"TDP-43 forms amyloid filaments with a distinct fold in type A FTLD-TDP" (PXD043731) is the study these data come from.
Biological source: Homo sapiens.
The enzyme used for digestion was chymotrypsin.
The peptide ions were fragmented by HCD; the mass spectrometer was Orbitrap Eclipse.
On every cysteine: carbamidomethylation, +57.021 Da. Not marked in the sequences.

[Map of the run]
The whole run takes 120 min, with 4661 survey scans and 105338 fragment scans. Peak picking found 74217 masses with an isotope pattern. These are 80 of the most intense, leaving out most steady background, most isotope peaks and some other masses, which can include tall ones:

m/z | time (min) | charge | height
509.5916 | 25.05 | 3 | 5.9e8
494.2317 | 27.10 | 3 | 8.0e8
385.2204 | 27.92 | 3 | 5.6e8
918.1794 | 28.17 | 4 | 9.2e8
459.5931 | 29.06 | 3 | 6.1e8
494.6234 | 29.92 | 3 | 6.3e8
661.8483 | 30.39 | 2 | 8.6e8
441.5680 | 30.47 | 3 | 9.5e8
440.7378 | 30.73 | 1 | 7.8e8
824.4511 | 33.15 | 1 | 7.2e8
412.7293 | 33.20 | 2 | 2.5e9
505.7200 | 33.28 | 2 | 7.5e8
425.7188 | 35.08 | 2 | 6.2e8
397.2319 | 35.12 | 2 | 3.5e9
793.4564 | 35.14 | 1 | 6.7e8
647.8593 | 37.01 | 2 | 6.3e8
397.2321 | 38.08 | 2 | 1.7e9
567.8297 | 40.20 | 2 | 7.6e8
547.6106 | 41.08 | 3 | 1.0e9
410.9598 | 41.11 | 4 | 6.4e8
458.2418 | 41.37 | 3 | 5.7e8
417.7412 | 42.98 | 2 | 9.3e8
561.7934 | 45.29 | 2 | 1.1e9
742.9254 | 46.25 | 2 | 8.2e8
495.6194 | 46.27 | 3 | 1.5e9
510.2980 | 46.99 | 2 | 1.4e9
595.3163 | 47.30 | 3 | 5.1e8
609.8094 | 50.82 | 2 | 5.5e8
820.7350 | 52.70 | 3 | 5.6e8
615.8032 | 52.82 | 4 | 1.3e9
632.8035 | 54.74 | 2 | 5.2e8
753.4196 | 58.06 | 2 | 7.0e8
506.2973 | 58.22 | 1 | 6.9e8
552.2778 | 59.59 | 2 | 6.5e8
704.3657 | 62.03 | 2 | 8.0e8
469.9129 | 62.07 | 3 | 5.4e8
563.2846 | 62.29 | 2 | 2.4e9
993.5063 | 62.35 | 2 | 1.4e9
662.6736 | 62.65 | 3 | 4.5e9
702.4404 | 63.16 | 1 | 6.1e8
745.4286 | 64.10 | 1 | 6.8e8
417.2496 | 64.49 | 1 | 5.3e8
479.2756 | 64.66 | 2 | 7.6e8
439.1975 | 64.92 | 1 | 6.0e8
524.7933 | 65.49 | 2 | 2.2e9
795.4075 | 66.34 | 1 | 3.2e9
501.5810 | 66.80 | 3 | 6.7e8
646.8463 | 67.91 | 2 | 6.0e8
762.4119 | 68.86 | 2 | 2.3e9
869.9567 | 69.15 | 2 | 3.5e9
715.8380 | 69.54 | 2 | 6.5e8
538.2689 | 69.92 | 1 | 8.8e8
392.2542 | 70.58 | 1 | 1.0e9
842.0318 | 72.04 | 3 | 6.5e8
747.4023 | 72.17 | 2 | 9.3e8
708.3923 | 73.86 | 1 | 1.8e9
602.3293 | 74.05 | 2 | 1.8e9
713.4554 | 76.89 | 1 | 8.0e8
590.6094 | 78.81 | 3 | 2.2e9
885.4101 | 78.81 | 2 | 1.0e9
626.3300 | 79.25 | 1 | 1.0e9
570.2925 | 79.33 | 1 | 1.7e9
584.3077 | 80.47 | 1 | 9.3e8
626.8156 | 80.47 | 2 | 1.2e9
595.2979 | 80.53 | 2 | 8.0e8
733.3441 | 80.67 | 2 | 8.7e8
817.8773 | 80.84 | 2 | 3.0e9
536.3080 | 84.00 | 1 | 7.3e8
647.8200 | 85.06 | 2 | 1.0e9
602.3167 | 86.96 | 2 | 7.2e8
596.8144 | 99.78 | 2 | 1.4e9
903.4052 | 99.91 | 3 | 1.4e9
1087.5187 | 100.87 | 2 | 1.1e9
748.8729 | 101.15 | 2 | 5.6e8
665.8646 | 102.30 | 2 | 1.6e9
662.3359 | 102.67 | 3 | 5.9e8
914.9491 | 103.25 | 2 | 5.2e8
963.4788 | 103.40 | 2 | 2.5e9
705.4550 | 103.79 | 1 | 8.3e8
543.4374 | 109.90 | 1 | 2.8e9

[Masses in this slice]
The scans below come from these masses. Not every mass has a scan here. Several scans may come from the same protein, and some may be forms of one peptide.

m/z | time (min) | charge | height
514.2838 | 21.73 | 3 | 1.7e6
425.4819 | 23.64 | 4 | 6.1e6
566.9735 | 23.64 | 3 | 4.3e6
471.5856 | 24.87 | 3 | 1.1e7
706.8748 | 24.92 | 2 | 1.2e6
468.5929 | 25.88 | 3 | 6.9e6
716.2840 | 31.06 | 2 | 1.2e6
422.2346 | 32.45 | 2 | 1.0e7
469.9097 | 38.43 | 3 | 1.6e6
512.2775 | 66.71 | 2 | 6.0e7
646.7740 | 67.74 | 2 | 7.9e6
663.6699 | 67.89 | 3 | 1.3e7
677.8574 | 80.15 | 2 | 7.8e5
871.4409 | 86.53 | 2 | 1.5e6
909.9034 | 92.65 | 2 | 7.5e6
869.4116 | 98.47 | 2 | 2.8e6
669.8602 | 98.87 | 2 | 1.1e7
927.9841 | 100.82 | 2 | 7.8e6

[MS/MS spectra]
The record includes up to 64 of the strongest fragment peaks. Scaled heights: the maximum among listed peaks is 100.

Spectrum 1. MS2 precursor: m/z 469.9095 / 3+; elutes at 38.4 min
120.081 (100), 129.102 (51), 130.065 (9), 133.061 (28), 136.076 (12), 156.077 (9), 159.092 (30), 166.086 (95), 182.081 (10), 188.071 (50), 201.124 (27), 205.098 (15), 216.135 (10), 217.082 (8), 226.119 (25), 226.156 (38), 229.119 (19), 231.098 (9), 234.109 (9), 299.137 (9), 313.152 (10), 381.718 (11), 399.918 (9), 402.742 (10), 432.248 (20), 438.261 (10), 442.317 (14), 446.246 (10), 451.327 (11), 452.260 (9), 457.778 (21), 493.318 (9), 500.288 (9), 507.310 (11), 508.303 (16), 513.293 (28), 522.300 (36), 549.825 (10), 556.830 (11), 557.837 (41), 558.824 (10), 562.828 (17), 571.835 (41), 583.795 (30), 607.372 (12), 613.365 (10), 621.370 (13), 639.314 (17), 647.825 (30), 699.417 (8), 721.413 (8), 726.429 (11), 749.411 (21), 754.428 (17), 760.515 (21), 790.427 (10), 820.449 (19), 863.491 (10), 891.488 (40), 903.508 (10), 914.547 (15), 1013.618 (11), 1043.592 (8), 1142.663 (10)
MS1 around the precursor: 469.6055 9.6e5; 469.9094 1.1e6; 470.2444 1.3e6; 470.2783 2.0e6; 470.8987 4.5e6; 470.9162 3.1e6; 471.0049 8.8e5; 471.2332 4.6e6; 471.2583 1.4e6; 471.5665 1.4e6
Top hit: AAVERNLHPQSW (0.80); other (0.20)
Protein: Leucine--tRNA ligase, mitochondrial (LARS2, Q15031), if the peptide is right
Peak labels: b8 (891.488); y9^2+ (583.795); imm W (159.092); b7 (754.428); y1 (205.098); a7 (726.429); b8^2+ (446.246); a8 (863.491)

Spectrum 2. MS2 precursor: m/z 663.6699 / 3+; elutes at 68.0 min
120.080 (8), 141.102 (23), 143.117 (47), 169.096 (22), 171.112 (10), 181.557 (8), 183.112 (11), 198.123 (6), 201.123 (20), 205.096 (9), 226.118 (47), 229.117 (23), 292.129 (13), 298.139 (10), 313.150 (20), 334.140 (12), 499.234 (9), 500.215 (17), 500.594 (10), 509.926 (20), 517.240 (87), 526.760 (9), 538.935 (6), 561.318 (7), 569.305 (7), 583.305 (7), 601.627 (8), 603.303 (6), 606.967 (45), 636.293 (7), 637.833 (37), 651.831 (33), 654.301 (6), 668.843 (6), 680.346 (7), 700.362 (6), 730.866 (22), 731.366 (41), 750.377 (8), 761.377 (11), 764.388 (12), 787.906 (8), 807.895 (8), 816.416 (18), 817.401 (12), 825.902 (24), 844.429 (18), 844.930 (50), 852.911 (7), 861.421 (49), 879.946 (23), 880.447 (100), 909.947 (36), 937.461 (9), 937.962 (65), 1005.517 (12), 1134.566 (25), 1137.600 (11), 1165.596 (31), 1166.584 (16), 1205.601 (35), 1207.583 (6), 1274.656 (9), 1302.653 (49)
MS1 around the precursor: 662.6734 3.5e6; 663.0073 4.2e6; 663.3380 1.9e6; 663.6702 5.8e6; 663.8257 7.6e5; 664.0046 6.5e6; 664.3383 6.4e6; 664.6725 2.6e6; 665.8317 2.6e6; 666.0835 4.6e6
Top hit: GLPAENAAVERNLHPQSW (0.99)
Protein: Leucine--tRNA ligase, mitochondrial (LARS2, Q15031)
Peak labels: y4 (517.240); y15^2+ (861.421); a2 (143.117); y16^3+ (606.967); y16^2+ (909.947); b12-17 (1205.601); y14^2+ (825.902); internal-PQS (313.150); y4-17 (500.215); y2 (292.129); y13^2+ (761.377); internal-PAE (298.139); b2 (171.112); y1 (205.096); y4-18 (499.234); y15-17^2+ (852.911); b7-17 (636.293); y5 (654.301); b12-17^2+ (603.303); y11^2+ (668.843)

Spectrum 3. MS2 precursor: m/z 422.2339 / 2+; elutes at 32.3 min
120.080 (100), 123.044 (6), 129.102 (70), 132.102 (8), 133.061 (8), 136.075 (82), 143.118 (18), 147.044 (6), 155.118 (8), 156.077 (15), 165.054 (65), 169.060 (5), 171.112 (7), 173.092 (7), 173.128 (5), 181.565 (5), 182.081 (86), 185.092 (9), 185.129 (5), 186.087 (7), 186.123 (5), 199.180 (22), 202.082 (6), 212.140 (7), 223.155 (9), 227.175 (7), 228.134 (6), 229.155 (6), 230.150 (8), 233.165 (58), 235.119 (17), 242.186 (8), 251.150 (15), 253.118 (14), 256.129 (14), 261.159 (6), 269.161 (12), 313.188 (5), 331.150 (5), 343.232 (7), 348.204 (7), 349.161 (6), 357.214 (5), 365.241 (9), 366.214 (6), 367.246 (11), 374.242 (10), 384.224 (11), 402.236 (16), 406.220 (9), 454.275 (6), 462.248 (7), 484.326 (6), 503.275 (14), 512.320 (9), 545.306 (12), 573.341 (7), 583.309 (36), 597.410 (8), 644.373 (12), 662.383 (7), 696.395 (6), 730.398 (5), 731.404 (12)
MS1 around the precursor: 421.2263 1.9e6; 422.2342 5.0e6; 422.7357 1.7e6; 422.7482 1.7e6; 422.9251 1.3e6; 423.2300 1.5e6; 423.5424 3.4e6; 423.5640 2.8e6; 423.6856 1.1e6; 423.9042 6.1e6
Top hit: FIKTTAY (0.98)
Protein: Leucine--tRNA ligase, mitochondrial (LARS2, Q15031)
Peak labels: imm F (120.080); y1 (182.081); imm Y (136.075); a2 (233.165); y5 (583.309); internal-KTTA (402.236); y2 (253.118); b6-18 (644.373); internal-IK (242.186); internal-KT (230.150); internal-KT-18 (212.140); internal-TA (173.092); b6 (662.383); b5-18 (573.341); internal-IKT (343.232); y6 (696.395); b2 (261.159)

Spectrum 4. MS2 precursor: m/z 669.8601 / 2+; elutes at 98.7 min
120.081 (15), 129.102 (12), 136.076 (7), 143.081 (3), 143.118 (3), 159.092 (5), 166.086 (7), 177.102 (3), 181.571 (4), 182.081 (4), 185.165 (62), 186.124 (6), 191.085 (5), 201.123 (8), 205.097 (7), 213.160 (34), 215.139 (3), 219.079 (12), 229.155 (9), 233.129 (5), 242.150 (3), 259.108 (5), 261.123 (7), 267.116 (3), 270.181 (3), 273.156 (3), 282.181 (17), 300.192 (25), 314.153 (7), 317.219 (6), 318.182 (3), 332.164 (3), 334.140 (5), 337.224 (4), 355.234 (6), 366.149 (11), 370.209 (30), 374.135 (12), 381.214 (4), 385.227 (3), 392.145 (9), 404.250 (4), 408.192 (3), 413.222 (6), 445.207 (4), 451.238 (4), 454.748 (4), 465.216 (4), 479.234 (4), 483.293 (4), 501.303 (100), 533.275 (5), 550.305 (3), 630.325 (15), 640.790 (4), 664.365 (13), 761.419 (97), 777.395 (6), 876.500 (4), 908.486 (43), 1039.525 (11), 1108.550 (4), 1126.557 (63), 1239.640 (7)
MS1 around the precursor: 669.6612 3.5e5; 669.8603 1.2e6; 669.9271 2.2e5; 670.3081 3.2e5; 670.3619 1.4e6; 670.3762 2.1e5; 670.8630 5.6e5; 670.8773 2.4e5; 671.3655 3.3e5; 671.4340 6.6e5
Top hit: VLSMFPYPSGKL (0.99)
Protein: Leucine--tRNA ligase, mitochondrial (LARS2, Q15031)
Peak labels: y5 (501.303); y7 (761.419); y10 (1126.557); a2 (185.165); y8 (908.486); b2 (213.160); internal-PSGK (370.209); b3 (300.192); b3-18 (282.181); internal-PYPSGK (630.325); imm F (120.081); y6 (664.365); internal-SM (219.079); internal-SMF (366.149); y9 (1039.525); internal-LS (201.123); y11 (1239.640); imm Y (136.076); internal-PY (261.123); internal-LSM-18 (314.153); b4-18 (413.222); internal-GK (186.124); y3 (317.219); internal-SM-28 (191.085); internal-PY-28 (233.129); y7^2+ (381.214); y8^2+ (454.748); internal-LSMF (479.234); y5-18 (483.293); internal-PYPS (445.207); y10-18 (1108.550); y4 (404.250); internal-FPY (408.192); internal-LSM (332.164); internal-SGK (273.156)

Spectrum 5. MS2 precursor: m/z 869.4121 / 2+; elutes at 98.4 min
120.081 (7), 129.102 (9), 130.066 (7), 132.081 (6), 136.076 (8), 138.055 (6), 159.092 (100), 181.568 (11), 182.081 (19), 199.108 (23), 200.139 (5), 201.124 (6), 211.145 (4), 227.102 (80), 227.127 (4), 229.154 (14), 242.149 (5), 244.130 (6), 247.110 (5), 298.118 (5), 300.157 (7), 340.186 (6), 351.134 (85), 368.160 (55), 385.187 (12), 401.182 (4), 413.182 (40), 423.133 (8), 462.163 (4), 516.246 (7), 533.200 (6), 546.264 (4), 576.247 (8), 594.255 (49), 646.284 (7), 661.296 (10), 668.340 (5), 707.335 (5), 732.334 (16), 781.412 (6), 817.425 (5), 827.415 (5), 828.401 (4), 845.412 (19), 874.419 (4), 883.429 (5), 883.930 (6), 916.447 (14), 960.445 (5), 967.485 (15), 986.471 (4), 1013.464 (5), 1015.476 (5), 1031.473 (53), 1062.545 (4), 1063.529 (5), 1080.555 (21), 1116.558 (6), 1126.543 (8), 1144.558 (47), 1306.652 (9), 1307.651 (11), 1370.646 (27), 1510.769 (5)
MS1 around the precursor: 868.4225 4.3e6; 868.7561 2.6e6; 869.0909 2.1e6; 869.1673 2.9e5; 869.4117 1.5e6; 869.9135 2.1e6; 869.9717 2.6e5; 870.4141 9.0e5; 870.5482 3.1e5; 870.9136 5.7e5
Top hit: AKAM(+15.99)QDALADLPEWY (0.99)
Protein: Leucine--tRNA ligase, mitochondrial (LARS2, Q15031)
Peak labels: imm W (159.092); internal-PE (227.102); y2 (368.160); b10 (1031.473); y4 (594.255); b11 (1144.558); internal-PEW (413.182); b13 (1370.646); internal-PE-28 (199.108); b8 (845.412); y1 (182.081); b7 (732.334); b10-64 (967.485); b9 (916.447); b13-64 isotope (1307.651); b6 (661.296); b13-64 (1306.652); y4-18 (576.247); imm Y (136.076); b11-18 (1126.543); internal-DAL (300.157); b10^2+ (516.246); internal-LPE (340.186); b8-64 (781.412); b8-18 (827.415); b10-18 (1013.464); b2 (200.139); a8 (817.425); y5 (707.335); b4-17 (401.182); internal-AM(+15.99)QD (462.163); internal-LP (211.145); b8-17 (828.401); b5 (546.264)

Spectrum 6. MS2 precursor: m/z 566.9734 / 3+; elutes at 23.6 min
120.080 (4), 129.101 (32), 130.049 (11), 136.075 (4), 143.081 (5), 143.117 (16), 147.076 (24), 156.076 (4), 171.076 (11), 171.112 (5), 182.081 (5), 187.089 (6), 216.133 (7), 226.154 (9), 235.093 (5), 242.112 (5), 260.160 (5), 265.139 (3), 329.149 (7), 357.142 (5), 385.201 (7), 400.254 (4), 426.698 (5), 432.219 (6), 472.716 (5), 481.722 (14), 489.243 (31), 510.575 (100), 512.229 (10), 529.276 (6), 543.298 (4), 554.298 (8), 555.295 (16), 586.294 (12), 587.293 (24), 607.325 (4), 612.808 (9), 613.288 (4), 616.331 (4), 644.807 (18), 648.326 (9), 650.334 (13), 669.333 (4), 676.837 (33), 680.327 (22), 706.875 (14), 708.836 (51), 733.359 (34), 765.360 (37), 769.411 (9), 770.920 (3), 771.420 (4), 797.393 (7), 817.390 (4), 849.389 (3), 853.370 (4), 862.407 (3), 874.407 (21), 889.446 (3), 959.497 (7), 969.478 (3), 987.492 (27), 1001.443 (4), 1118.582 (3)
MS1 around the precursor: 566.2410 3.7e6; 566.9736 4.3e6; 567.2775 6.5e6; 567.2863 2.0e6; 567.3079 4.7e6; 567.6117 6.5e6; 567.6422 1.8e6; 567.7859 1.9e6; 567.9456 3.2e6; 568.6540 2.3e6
Top hit: ASKISEADKSKPKFY (0.90)
Protein: Leucine--tRNA ligase, mitochondrial (LARS2, Q15031)
Peak labels: y12^2+ (706.875); y11^2+ (650.334); y4 (554.298); y2 (329.149); y1 (182.081); y14^3+ (543.298); imm F (120.080); b6 (616.331); imm Y (136.075); y13^2+ isotope (771.420); b4 (400.254); y13^2+ (770.920)

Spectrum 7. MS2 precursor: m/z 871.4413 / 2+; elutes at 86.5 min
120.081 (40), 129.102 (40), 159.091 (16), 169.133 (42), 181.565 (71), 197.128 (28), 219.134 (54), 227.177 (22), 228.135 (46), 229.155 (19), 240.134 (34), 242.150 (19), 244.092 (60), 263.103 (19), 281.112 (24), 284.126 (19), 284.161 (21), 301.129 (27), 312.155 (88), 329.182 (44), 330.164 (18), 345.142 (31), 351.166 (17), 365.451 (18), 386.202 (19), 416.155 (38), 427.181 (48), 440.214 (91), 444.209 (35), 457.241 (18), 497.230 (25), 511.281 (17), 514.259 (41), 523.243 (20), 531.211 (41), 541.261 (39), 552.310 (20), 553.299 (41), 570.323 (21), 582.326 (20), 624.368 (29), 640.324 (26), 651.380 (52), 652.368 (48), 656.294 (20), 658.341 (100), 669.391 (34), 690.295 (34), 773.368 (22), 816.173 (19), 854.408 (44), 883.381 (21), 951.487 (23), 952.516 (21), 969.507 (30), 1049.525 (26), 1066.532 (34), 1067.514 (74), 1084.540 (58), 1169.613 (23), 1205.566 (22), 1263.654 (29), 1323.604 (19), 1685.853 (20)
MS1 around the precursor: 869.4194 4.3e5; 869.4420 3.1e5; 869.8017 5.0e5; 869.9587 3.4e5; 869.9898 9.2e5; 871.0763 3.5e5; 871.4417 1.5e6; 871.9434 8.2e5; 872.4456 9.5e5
Top hit: QKEALVNWDPVDQTV (0.99)
Protein: Leucine--tRNA ligase, mitochondrial (LARS2, Q15031)
Peak labels: y6 (658.341); b4-17 (440.214); internal-DPV (312.155); b9-17 (1067.514); internal-DQ (244.092); b9 (1084.540); y2 (219.134); b6-18 (651.380); b6-17 (652.368); internal-DPVD (427.181); y3-18 (329.182); internal-PV-28 (169.133); b5-17 (553.299); internal-PVDQT (541.261); internal-NWD (416.155); y4-18 (444.209); b9-18 (1066.532); b2-17 (240.134); b6 (669.391); internal-DQT (345.142); b8 (969.507); b11-17 (1263.654); internal-PV (197.128); internal-NW (301.129); y6-18 (640.324); y7 (773.368); b5 (570.323); b5-18 (552.310); b3 (386.202); b4 (457.241); y3-17 (330.164); imm W (159.091)

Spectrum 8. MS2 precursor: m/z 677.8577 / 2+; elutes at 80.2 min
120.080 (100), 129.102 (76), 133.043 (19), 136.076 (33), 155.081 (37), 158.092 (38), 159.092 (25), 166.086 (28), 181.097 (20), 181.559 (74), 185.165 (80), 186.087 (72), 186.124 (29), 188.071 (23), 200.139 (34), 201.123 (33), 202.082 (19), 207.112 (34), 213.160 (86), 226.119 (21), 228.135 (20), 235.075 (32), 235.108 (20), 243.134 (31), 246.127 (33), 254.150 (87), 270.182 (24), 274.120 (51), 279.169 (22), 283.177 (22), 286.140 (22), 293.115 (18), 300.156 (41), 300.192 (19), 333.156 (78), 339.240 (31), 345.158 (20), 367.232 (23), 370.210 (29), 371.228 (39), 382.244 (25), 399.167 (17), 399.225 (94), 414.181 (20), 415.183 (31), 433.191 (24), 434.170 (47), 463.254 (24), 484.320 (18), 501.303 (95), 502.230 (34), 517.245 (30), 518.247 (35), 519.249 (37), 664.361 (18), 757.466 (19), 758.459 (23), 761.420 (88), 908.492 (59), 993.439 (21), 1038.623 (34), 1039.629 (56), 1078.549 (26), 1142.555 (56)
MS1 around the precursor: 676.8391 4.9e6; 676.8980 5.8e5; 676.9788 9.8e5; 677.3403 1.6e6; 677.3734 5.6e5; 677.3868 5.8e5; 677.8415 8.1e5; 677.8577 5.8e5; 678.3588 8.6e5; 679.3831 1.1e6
Relative to scan 4, this peptide measures about 16.00 Da heavier. The peaks in common include that scan's b2, b3, y5, y6, y7 and y8. Shifted by that mass: that scan's y10 to 1142.555.
Top hit: VLSM(+15.99)FPYPSGKL (0.99)
Protein: Leucine--tRNA ligase, mitochondrial (LARS2, Q15031)
Peak labels: imm F (120.080); y5 (501.303); y7 (761.420); b2 (213.160); a2 (185.165); y8 (908.492); y10 (1142.555); internal-PYPSG (502.230); imm Y (136.076); internal-PSGK (370.210); b3 (300.192); y6 (664.361)

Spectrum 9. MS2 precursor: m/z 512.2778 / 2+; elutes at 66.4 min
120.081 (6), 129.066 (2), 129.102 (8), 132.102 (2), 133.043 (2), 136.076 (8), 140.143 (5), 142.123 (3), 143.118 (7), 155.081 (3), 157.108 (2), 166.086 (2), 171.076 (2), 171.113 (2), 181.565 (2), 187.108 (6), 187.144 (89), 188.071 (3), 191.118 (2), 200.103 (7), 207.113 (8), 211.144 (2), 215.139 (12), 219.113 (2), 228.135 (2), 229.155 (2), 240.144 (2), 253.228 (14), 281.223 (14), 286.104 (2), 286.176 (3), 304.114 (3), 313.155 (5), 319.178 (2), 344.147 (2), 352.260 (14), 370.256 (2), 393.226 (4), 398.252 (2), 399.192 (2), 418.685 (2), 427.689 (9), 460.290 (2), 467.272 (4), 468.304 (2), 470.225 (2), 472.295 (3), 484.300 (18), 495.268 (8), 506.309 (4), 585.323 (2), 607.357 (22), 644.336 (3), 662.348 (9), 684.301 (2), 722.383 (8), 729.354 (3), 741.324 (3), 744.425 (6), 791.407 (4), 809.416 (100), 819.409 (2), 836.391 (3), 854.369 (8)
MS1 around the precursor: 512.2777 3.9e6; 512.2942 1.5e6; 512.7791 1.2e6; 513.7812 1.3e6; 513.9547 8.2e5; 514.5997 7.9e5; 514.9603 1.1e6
Top hit: TISDTIARF (0.99)
Protein: Leucine--tRNA ligase, mitochondrial (LARS2, Q15031)
Peak labels: y7 (809.416); a2 (187.144); y5 (607.357); b2 (215.139); y6 (722.383); imm F (120.081); y4 (506.309); y3 (393.226); y7-18 (791.407); internal-TIA (286.176); internal-SDT (304.114); internal-SDT-18 (286.104); y1 (166.086); b4-18 (399.192)

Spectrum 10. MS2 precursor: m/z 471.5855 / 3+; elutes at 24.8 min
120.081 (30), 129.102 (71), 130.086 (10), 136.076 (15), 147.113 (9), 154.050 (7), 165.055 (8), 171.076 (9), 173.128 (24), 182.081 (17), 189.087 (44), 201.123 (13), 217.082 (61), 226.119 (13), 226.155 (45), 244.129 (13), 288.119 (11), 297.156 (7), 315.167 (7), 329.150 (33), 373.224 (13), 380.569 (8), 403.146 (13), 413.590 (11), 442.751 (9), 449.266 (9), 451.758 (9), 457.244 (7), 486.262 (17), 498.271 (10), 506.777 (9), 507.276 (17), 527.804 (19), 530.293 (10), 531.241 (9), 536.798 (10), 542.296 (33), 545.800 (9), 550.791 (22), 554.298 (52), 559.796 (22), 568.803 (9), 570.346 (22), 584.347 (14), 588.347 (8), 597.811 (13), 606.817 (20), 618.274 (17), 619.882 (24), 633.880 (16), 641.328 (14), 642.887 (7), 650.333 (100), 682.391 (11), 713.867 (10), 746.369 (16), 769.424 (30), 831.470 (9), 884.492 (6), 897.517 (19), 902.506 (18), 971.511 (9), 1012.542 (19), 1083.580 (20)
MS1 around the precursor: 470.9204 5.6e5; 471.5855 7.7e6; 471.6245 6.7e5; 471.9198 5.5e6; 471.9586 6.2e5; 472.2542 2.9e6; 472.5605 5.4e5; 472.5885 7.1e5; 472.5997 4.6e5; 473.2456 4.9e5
Relative to scan 6, the neutral mass is about 286.16 Da lighter. Recurring here: scan 6's y1, y2, y4 and y11^2+.
Top hit: ISEADKSKPKFY (0.99)
Protein: Leucine--tRNA ligase, mitochondrial (LARS2, Q15031)
Peak labels: y11^2+ (650.333); internal-SE (217.082); y4 (554.298); internal-KP (226.155); internal-SE-28 (189.087); y9^2+ (542.296); y2 (329.150); imm F (120.081); y6 (769.424); a2 (173.128); y9 (1083.580); y10^2+ (606.817); y7 (897.517); y8 (1012.542); y1 (182.081); imm Y (136.076); y11-18^2+ (641.328); y10-18^2+ (597.811); internal-DK (244.129); internal-PKF (373.224); internal-SEAD (403.146); b2 (201.123); internal-SEA (288.119); y5 (682.391); y7^2+ (449.266); y8^2+ (506.777); y3 (457.244); internal-ADK (315.167)

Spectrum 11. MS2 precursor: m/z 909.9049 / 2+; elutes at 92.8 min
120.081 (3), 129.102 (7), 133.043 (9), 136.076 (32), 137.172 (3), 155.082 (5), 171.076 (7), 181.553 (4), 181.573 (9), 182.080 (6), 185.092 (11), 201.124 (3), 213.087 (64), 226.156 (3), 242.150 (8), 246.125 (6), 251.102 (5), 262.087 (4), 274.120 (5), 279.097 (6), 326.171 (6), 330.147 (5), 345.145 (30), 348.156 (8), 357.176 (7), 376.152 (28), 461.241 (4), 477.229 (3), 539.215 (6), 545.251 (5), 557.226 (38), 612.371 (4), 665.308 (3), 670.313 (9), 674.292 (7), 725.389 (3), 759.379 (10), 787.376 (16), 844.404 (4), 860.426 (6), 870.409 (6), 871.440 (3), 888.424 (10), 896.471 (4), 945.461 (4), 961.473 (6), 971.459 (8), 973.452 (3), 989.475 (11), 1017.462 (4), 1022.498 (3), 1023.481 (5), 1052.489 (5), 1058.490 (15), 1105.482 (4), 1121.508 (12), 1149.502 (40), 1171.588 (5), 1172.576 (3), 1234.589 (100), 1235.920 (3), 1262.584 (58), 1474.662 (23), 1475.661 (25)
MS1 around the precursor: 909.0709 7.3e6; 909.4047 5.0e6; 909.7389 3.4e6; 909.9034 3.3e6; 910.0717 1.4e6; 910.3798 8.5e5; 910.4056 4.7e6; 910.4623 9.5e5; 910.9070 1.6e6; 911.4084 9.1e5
Top hit: SWDREITTCLPDYY (0.99)
Protein: Leucine--tRNA ligase, mitochondrial (LARS2, Q15031)
Peak labels: a10 (1234.589); internal-PD (213.087); b10 (1262.584); b9 (1149.502); y4 (557.226); imm Y (136.076); y2 (345.145); internal-PDY (376.152); b12 isotope (1475.661); b12 (1474.662); b6 (787.376); a9 (1121.508); internal-PD-28 (185.092); b8 (989.475); b7 (888.424); a6 (759.379); y5 (670.313); imm C(cam) (133.043); b8-18 (971.459); b5 (674.292); y4-18 (539.215); a7 (860.426); a8 (961.473); a2 (246.125); b7-18 (870.409); internal-LPD (326.171); internal-DY (279.097); y1 (182.080); internal-DY-28 (251.102); b2 (274.120); b4 (545.251); internal-TC (262.087)

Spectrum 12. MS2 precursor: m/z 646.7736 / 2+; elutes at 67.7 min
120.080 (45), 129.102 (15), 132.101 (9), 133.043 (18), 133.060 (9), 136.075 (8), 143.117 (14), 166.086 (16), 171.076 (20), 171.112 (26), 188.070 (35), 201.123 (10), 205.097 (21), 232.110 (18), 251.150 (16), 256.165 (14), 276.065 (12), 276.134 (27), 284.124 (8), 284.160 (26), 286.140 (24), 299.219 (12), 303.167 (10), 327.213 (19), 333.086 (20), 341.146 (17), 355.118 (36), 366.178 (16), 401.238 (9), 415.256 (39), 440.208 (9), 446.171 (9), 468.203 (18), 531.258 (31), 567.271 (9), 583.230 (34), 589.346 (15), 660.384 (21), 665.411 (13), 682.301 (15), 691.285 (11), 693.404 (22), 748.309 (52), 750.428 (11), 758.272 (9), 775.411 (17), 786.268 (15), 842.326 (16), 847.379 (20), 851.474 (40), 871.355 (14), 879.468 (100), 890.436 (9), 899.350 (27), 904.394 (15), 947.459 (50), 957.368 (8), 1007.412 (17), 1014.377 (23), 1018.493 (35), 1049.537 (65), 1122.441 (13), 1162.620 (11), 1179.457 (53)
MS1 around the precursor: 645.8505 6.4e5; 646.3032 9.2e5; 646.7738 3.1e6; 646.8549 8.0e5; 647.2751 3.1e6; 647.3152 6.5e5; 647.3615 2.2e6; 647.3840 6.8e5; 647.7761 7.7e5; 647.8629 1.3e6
Top hit: IGDCVGCHLDF (0.99)
Protein: Leucine--tRNA ligase, mitochondrial (LARS2, Q15031)
Peak labels: y10 (1179.457); y6 (748.309); imm F (120.080); internal-GCH (355.118); y4 (531.258); b8 (899.350); b2 (171.112); b3 (286.140); y7 (847.379); internal-GDC (333.086); internal-GCHL (468.203); imm C(cam) (133.043); y8 (1007.412); y1 (166.086); internal-HLD (366.178); a8 (871.355); a2 (143.117); y9 (1122.441); y5 (691.285); b4 (446.171)

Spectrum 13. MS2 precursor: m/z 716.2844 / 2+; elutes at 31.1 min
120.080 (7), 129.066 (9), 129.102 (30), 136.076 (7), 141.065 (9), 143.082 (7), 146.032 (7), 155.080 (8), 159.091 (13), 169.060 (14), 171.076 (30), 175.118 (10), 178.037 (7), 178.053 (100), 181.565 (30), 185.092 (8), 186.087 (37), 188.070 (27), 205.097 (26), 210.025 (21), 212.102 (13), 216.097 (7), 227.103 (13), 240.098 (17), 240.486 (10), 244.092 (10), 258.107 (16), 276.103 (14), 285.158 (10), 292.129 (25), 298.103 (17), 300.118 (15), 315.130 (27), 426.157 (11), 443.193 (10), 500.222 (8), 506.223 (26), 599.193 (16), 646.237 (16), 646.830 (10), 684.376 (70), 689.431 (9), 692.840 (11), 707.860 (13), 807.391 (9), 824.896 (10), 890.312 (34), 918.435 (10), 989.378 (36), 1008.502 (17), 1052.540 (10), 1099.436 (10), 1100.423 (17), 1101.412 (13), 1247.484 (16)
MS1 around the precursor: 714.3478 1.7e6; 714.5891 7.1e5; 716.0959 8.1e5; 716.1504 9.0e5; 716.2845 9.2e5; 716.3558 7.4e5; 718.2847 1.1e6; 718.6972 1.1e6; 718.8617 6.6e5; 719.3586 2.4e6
Top hit: ANEQVDEHGCSW (0.99)
Protein: Leucine--tRNA ligase, mitochondrial (LARS2, Q15031)
Peak labels: b2 (186.087); y8 (989.378); y7 (890.312); b3 (315.130); y1 (205.097); y2 (292.129); b3-17 (298.103); y5 (646.237); b2-17 (169.060); imm W (159.091); b4-17 (426.157); y9-18 (1099.436); b4 (443.193)

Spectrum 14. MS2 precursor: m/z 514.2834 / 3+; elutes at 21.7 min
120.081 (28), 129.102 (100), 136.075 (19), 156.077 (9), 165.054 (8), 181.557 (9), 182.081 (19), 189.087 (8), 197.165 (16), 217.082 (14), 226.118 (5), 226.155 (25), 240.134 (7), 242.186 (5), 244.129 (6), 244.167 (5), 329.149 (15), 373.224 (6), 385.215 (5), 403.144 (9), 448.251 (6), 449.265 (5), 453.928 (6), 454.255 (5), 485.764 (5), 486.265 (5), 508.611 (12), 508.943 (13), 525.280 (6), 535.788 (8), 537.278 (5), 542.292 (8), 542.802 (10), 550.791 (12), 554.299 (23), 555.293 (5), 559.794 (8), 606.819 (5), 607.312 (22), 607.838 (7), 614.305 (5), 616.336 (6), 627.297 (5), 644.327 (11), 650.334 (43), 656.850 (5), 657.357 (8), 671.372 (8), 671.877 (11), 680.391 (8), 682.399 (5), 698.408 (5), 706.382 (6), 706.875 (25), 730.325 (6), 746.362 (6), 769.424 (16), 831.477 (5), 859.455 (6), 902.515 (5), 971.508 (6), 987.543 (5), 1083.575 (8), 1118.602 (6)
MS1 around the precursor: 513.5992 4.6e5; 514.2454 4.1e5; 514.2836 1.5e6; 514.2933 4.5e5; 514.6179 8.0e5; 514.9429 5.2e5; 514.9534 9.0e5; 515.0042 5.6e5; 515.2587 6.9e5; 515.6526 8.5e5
Compared with scan 10, this peptide measures about 128.09 Da heavier. Shared peaks include that scan's y4, y5, y6, y7^2+, y9, y9^2+, y10^2+ and y11^2+.
Top hit: KISEADKSKPKFY (0.99)
Protein: Leucine--tRNA ligase, mitochondrial (LARS2, Q15031)
Peak labels: y11^2+ (650.334); imm F (120.081); y12^2+ (706.875); internal-KP (226.155); y4 (554.299); imm Y (136.075); y1 (182.081); y6 (769.424); y2 (329.149); internal-SE (217.082); parent-17^3+ isotope (508.943); parent-17^3+ (508.611); b12-17^2+ (671.877); b6 (644.327); b10^2+ (542.802); internal-SEAD (403.144); y9^2+ (542.292); b12-18^2+ (671.372); b12^2+ (680.391); y9 (1083.575); internal-SE-28 (189.087); internal-DK (244.129); b8 (859.455); internal-PKF (373.224); b6-17 (627.297); y4-17 (537.278); b2 (242.186); y5 (682.399); y10^2+ (606.819); b9-17^2+ isotope (486.265); b9-17^2+ (485.764); b9 (987.543); y7^2+ (449.265); y6^2+ (385.215)

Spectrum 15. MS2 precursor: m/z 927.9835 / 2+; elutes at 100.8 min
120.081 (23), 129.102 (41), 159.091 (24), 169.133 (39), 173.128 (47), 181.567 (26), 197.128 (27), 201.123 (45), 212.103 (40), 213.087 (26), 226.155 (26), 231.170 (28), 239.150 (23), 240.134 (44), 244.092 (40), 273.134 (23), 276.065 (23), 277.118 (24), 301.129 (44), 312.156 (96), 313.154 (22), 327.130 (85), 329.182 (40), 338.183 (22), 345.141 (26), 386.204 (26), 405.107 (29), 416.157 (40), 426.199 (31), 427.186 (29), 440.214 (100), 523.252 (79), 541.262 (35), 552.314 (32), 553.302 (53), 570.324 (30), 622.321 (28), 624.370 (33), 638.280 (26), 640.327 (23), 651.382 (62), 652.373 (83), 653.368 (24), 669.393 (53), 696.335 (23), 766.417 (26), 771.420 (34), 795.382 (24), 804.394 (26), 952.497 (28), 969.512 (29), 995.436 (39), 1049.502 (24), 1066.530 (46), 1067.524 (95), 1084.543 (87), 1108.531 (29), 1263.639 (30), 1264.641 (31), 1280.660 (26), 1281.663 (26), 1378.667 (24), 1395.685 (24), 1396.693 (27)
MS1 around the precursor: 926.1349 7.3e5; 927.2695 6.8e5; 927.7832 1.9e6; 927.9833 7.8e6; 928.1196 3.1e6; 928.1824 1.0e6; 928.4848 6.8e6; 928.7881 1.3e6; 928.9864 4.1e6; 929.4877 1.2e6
Relative to scan 7, the neutral mass is about 113.08 Da heavier. Recurring here: scan 7's b3, b5, b6, b8 and b9. Moved by the same mass: that scan's y6 to 771.420 (y7 here).
Top hit: QKEALVNWDPVDQTVL (0.99)
Protein: Leucine--tRNA ligase, mitochondrial (LARS2, Q15031)
Peak labels: b4-17 (440.214); internal-DPV (312.156); b9-17 (1067.524); b9 (1084.543); internal-DQT-18 (327.130); b6-17 (652.373); b6-18 (651.382); b5-17 (553.302); b6 (669.393); internal-TV-28 (173.128); b9-18 (1066.530); internal-TV (201.123); b2-17 (240.134); internal-NW (301.129); internal-NWD (416.157); internal-KEA (329.182); internal-DQ (244.092); internal-PV-28 (169.133); internal-PVDQT (541.262); y7 (771.420); b5-18 (552.314); b11-17 isotope (1264.641); b11-17 (1263.639); b5 (570.324); b8 (969.512); b8-17 (952.497); y2 (231.170); internal-PV (197.128); b12 isotope (1396.693); internal-DP (213.087); internal-DQT (345.141); b11 isotope (1281.663); b14-17^2+ (804.394); b3 (386.204); b11 (1280.660); b7-17 (766.417); b12-17 (1378.667); imm W (159.091); b12 (1395.685); b2-18 (239.150); internal-NW-28 (273.134); internal-PVDQTV (640.327)

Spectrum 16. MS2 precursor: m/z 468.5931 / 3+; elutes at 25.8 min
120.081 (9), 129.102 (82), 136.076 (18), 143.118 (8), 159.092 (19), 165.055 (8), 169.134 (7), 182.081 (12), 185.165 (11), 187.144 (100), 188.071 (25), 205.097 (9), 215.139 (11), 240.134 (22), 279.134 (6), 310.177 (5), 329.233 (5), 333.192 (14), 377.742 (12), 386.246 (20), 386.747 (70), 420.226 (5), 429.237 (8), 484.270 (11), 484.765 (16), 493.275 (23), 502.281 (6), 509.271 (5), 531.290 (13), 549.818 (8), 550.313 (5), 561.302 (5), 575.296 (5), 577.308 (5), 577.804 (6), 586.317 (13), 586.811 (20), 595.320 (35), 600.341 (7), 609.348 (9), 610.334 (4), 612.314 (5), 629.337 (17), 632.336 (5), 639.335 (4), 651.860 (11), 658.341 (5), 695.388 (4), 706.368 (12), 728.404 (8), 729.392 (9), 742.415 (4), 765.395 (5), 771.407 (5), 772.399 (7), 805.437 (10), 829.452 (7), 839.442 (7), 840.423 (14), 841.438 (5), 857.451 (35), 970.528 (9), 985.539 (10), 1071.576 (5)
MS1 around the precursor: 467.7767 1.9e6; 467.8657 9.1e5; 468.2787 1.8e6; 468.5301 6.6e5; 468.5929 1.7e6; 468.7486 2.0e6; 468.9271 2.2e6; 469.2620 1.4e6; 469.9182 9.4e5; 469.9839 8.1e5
Top hit: TLQTRKDVEKW (0.99)
Protein: Leucine--tRNA ligase, mitochondrial (LARS2, Q15031)
Peak labels: a2 (187.144); y9^2+ (595.320); y9-17^2+ (586.811); imm W (159.092); y2 (333.192); y9-18^2+ (586.317); y8^2+ (531.290); b2 (215.139); y10^2+ (651.860); y1 (205.097); b5 (600.341); y4 (561.302); b9 (1071.576)

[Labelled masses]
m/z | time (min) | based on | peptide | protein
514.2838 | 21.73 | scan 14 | KISEADKSKPKFY | LARS2
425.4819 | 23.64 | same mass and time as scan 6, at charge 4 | ASKISEADKSKPKFY | LARS2
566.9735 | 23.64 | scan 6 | ASKISEADKSKPKFY | LARS2
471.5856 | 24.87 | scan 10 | ISEADKSKPKFY | LARS2
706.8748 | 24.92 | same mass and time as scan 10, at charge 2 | ISEADKSKPKFY | LARS2
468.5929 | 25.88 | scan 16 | TLQTRKDVEKW | LARS2
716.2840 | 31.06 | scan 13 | ANEQVDEHGCSW | LARS2
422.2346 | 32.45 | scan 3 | FIKTTAY | LARS2
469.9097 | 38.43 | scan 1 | AAVERNLHPQSW (uncertain) | LARS2, if the peptide is right
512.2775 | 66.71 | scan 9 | TISDTIARF | LARS2
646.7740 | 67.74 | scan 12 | IGDCVGCHLDF | LARS2
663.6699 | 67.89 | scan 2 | GLPAENAAVERNLHPQSW | LARS2
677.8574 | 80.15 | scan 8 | VLSM(+15.99)FPYPSGKL | LARS2
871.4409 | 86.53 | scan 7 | QKEALVNWDPVDQTV | LARS2
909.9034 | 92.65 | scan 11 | SWDREITTCLPDYY | LARS2
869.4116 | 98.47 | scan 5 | AKAM(+15.99)QDALADLPEWY | LARS2
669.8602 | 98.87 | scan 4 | VLSMFPYPSGKL | LARS2
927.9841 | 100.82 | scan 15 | QKEALVNWDPVDQTVL | LARS2

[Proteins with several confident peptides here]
- Scans 2, 3, 4, 5, 6, 7, 8, 9, 10, 11, 12, 13, 14, 15 and 16: 14 peptides of Leucine--tRNA ligase, mitochondrial (LARS2, Q15031). These scans cover residues 52-62, 71-97, 106-114, 132-149, 169-182, 200-227, 242-263 and 273-283 of its 903 residues. Scan 1 may belong here too.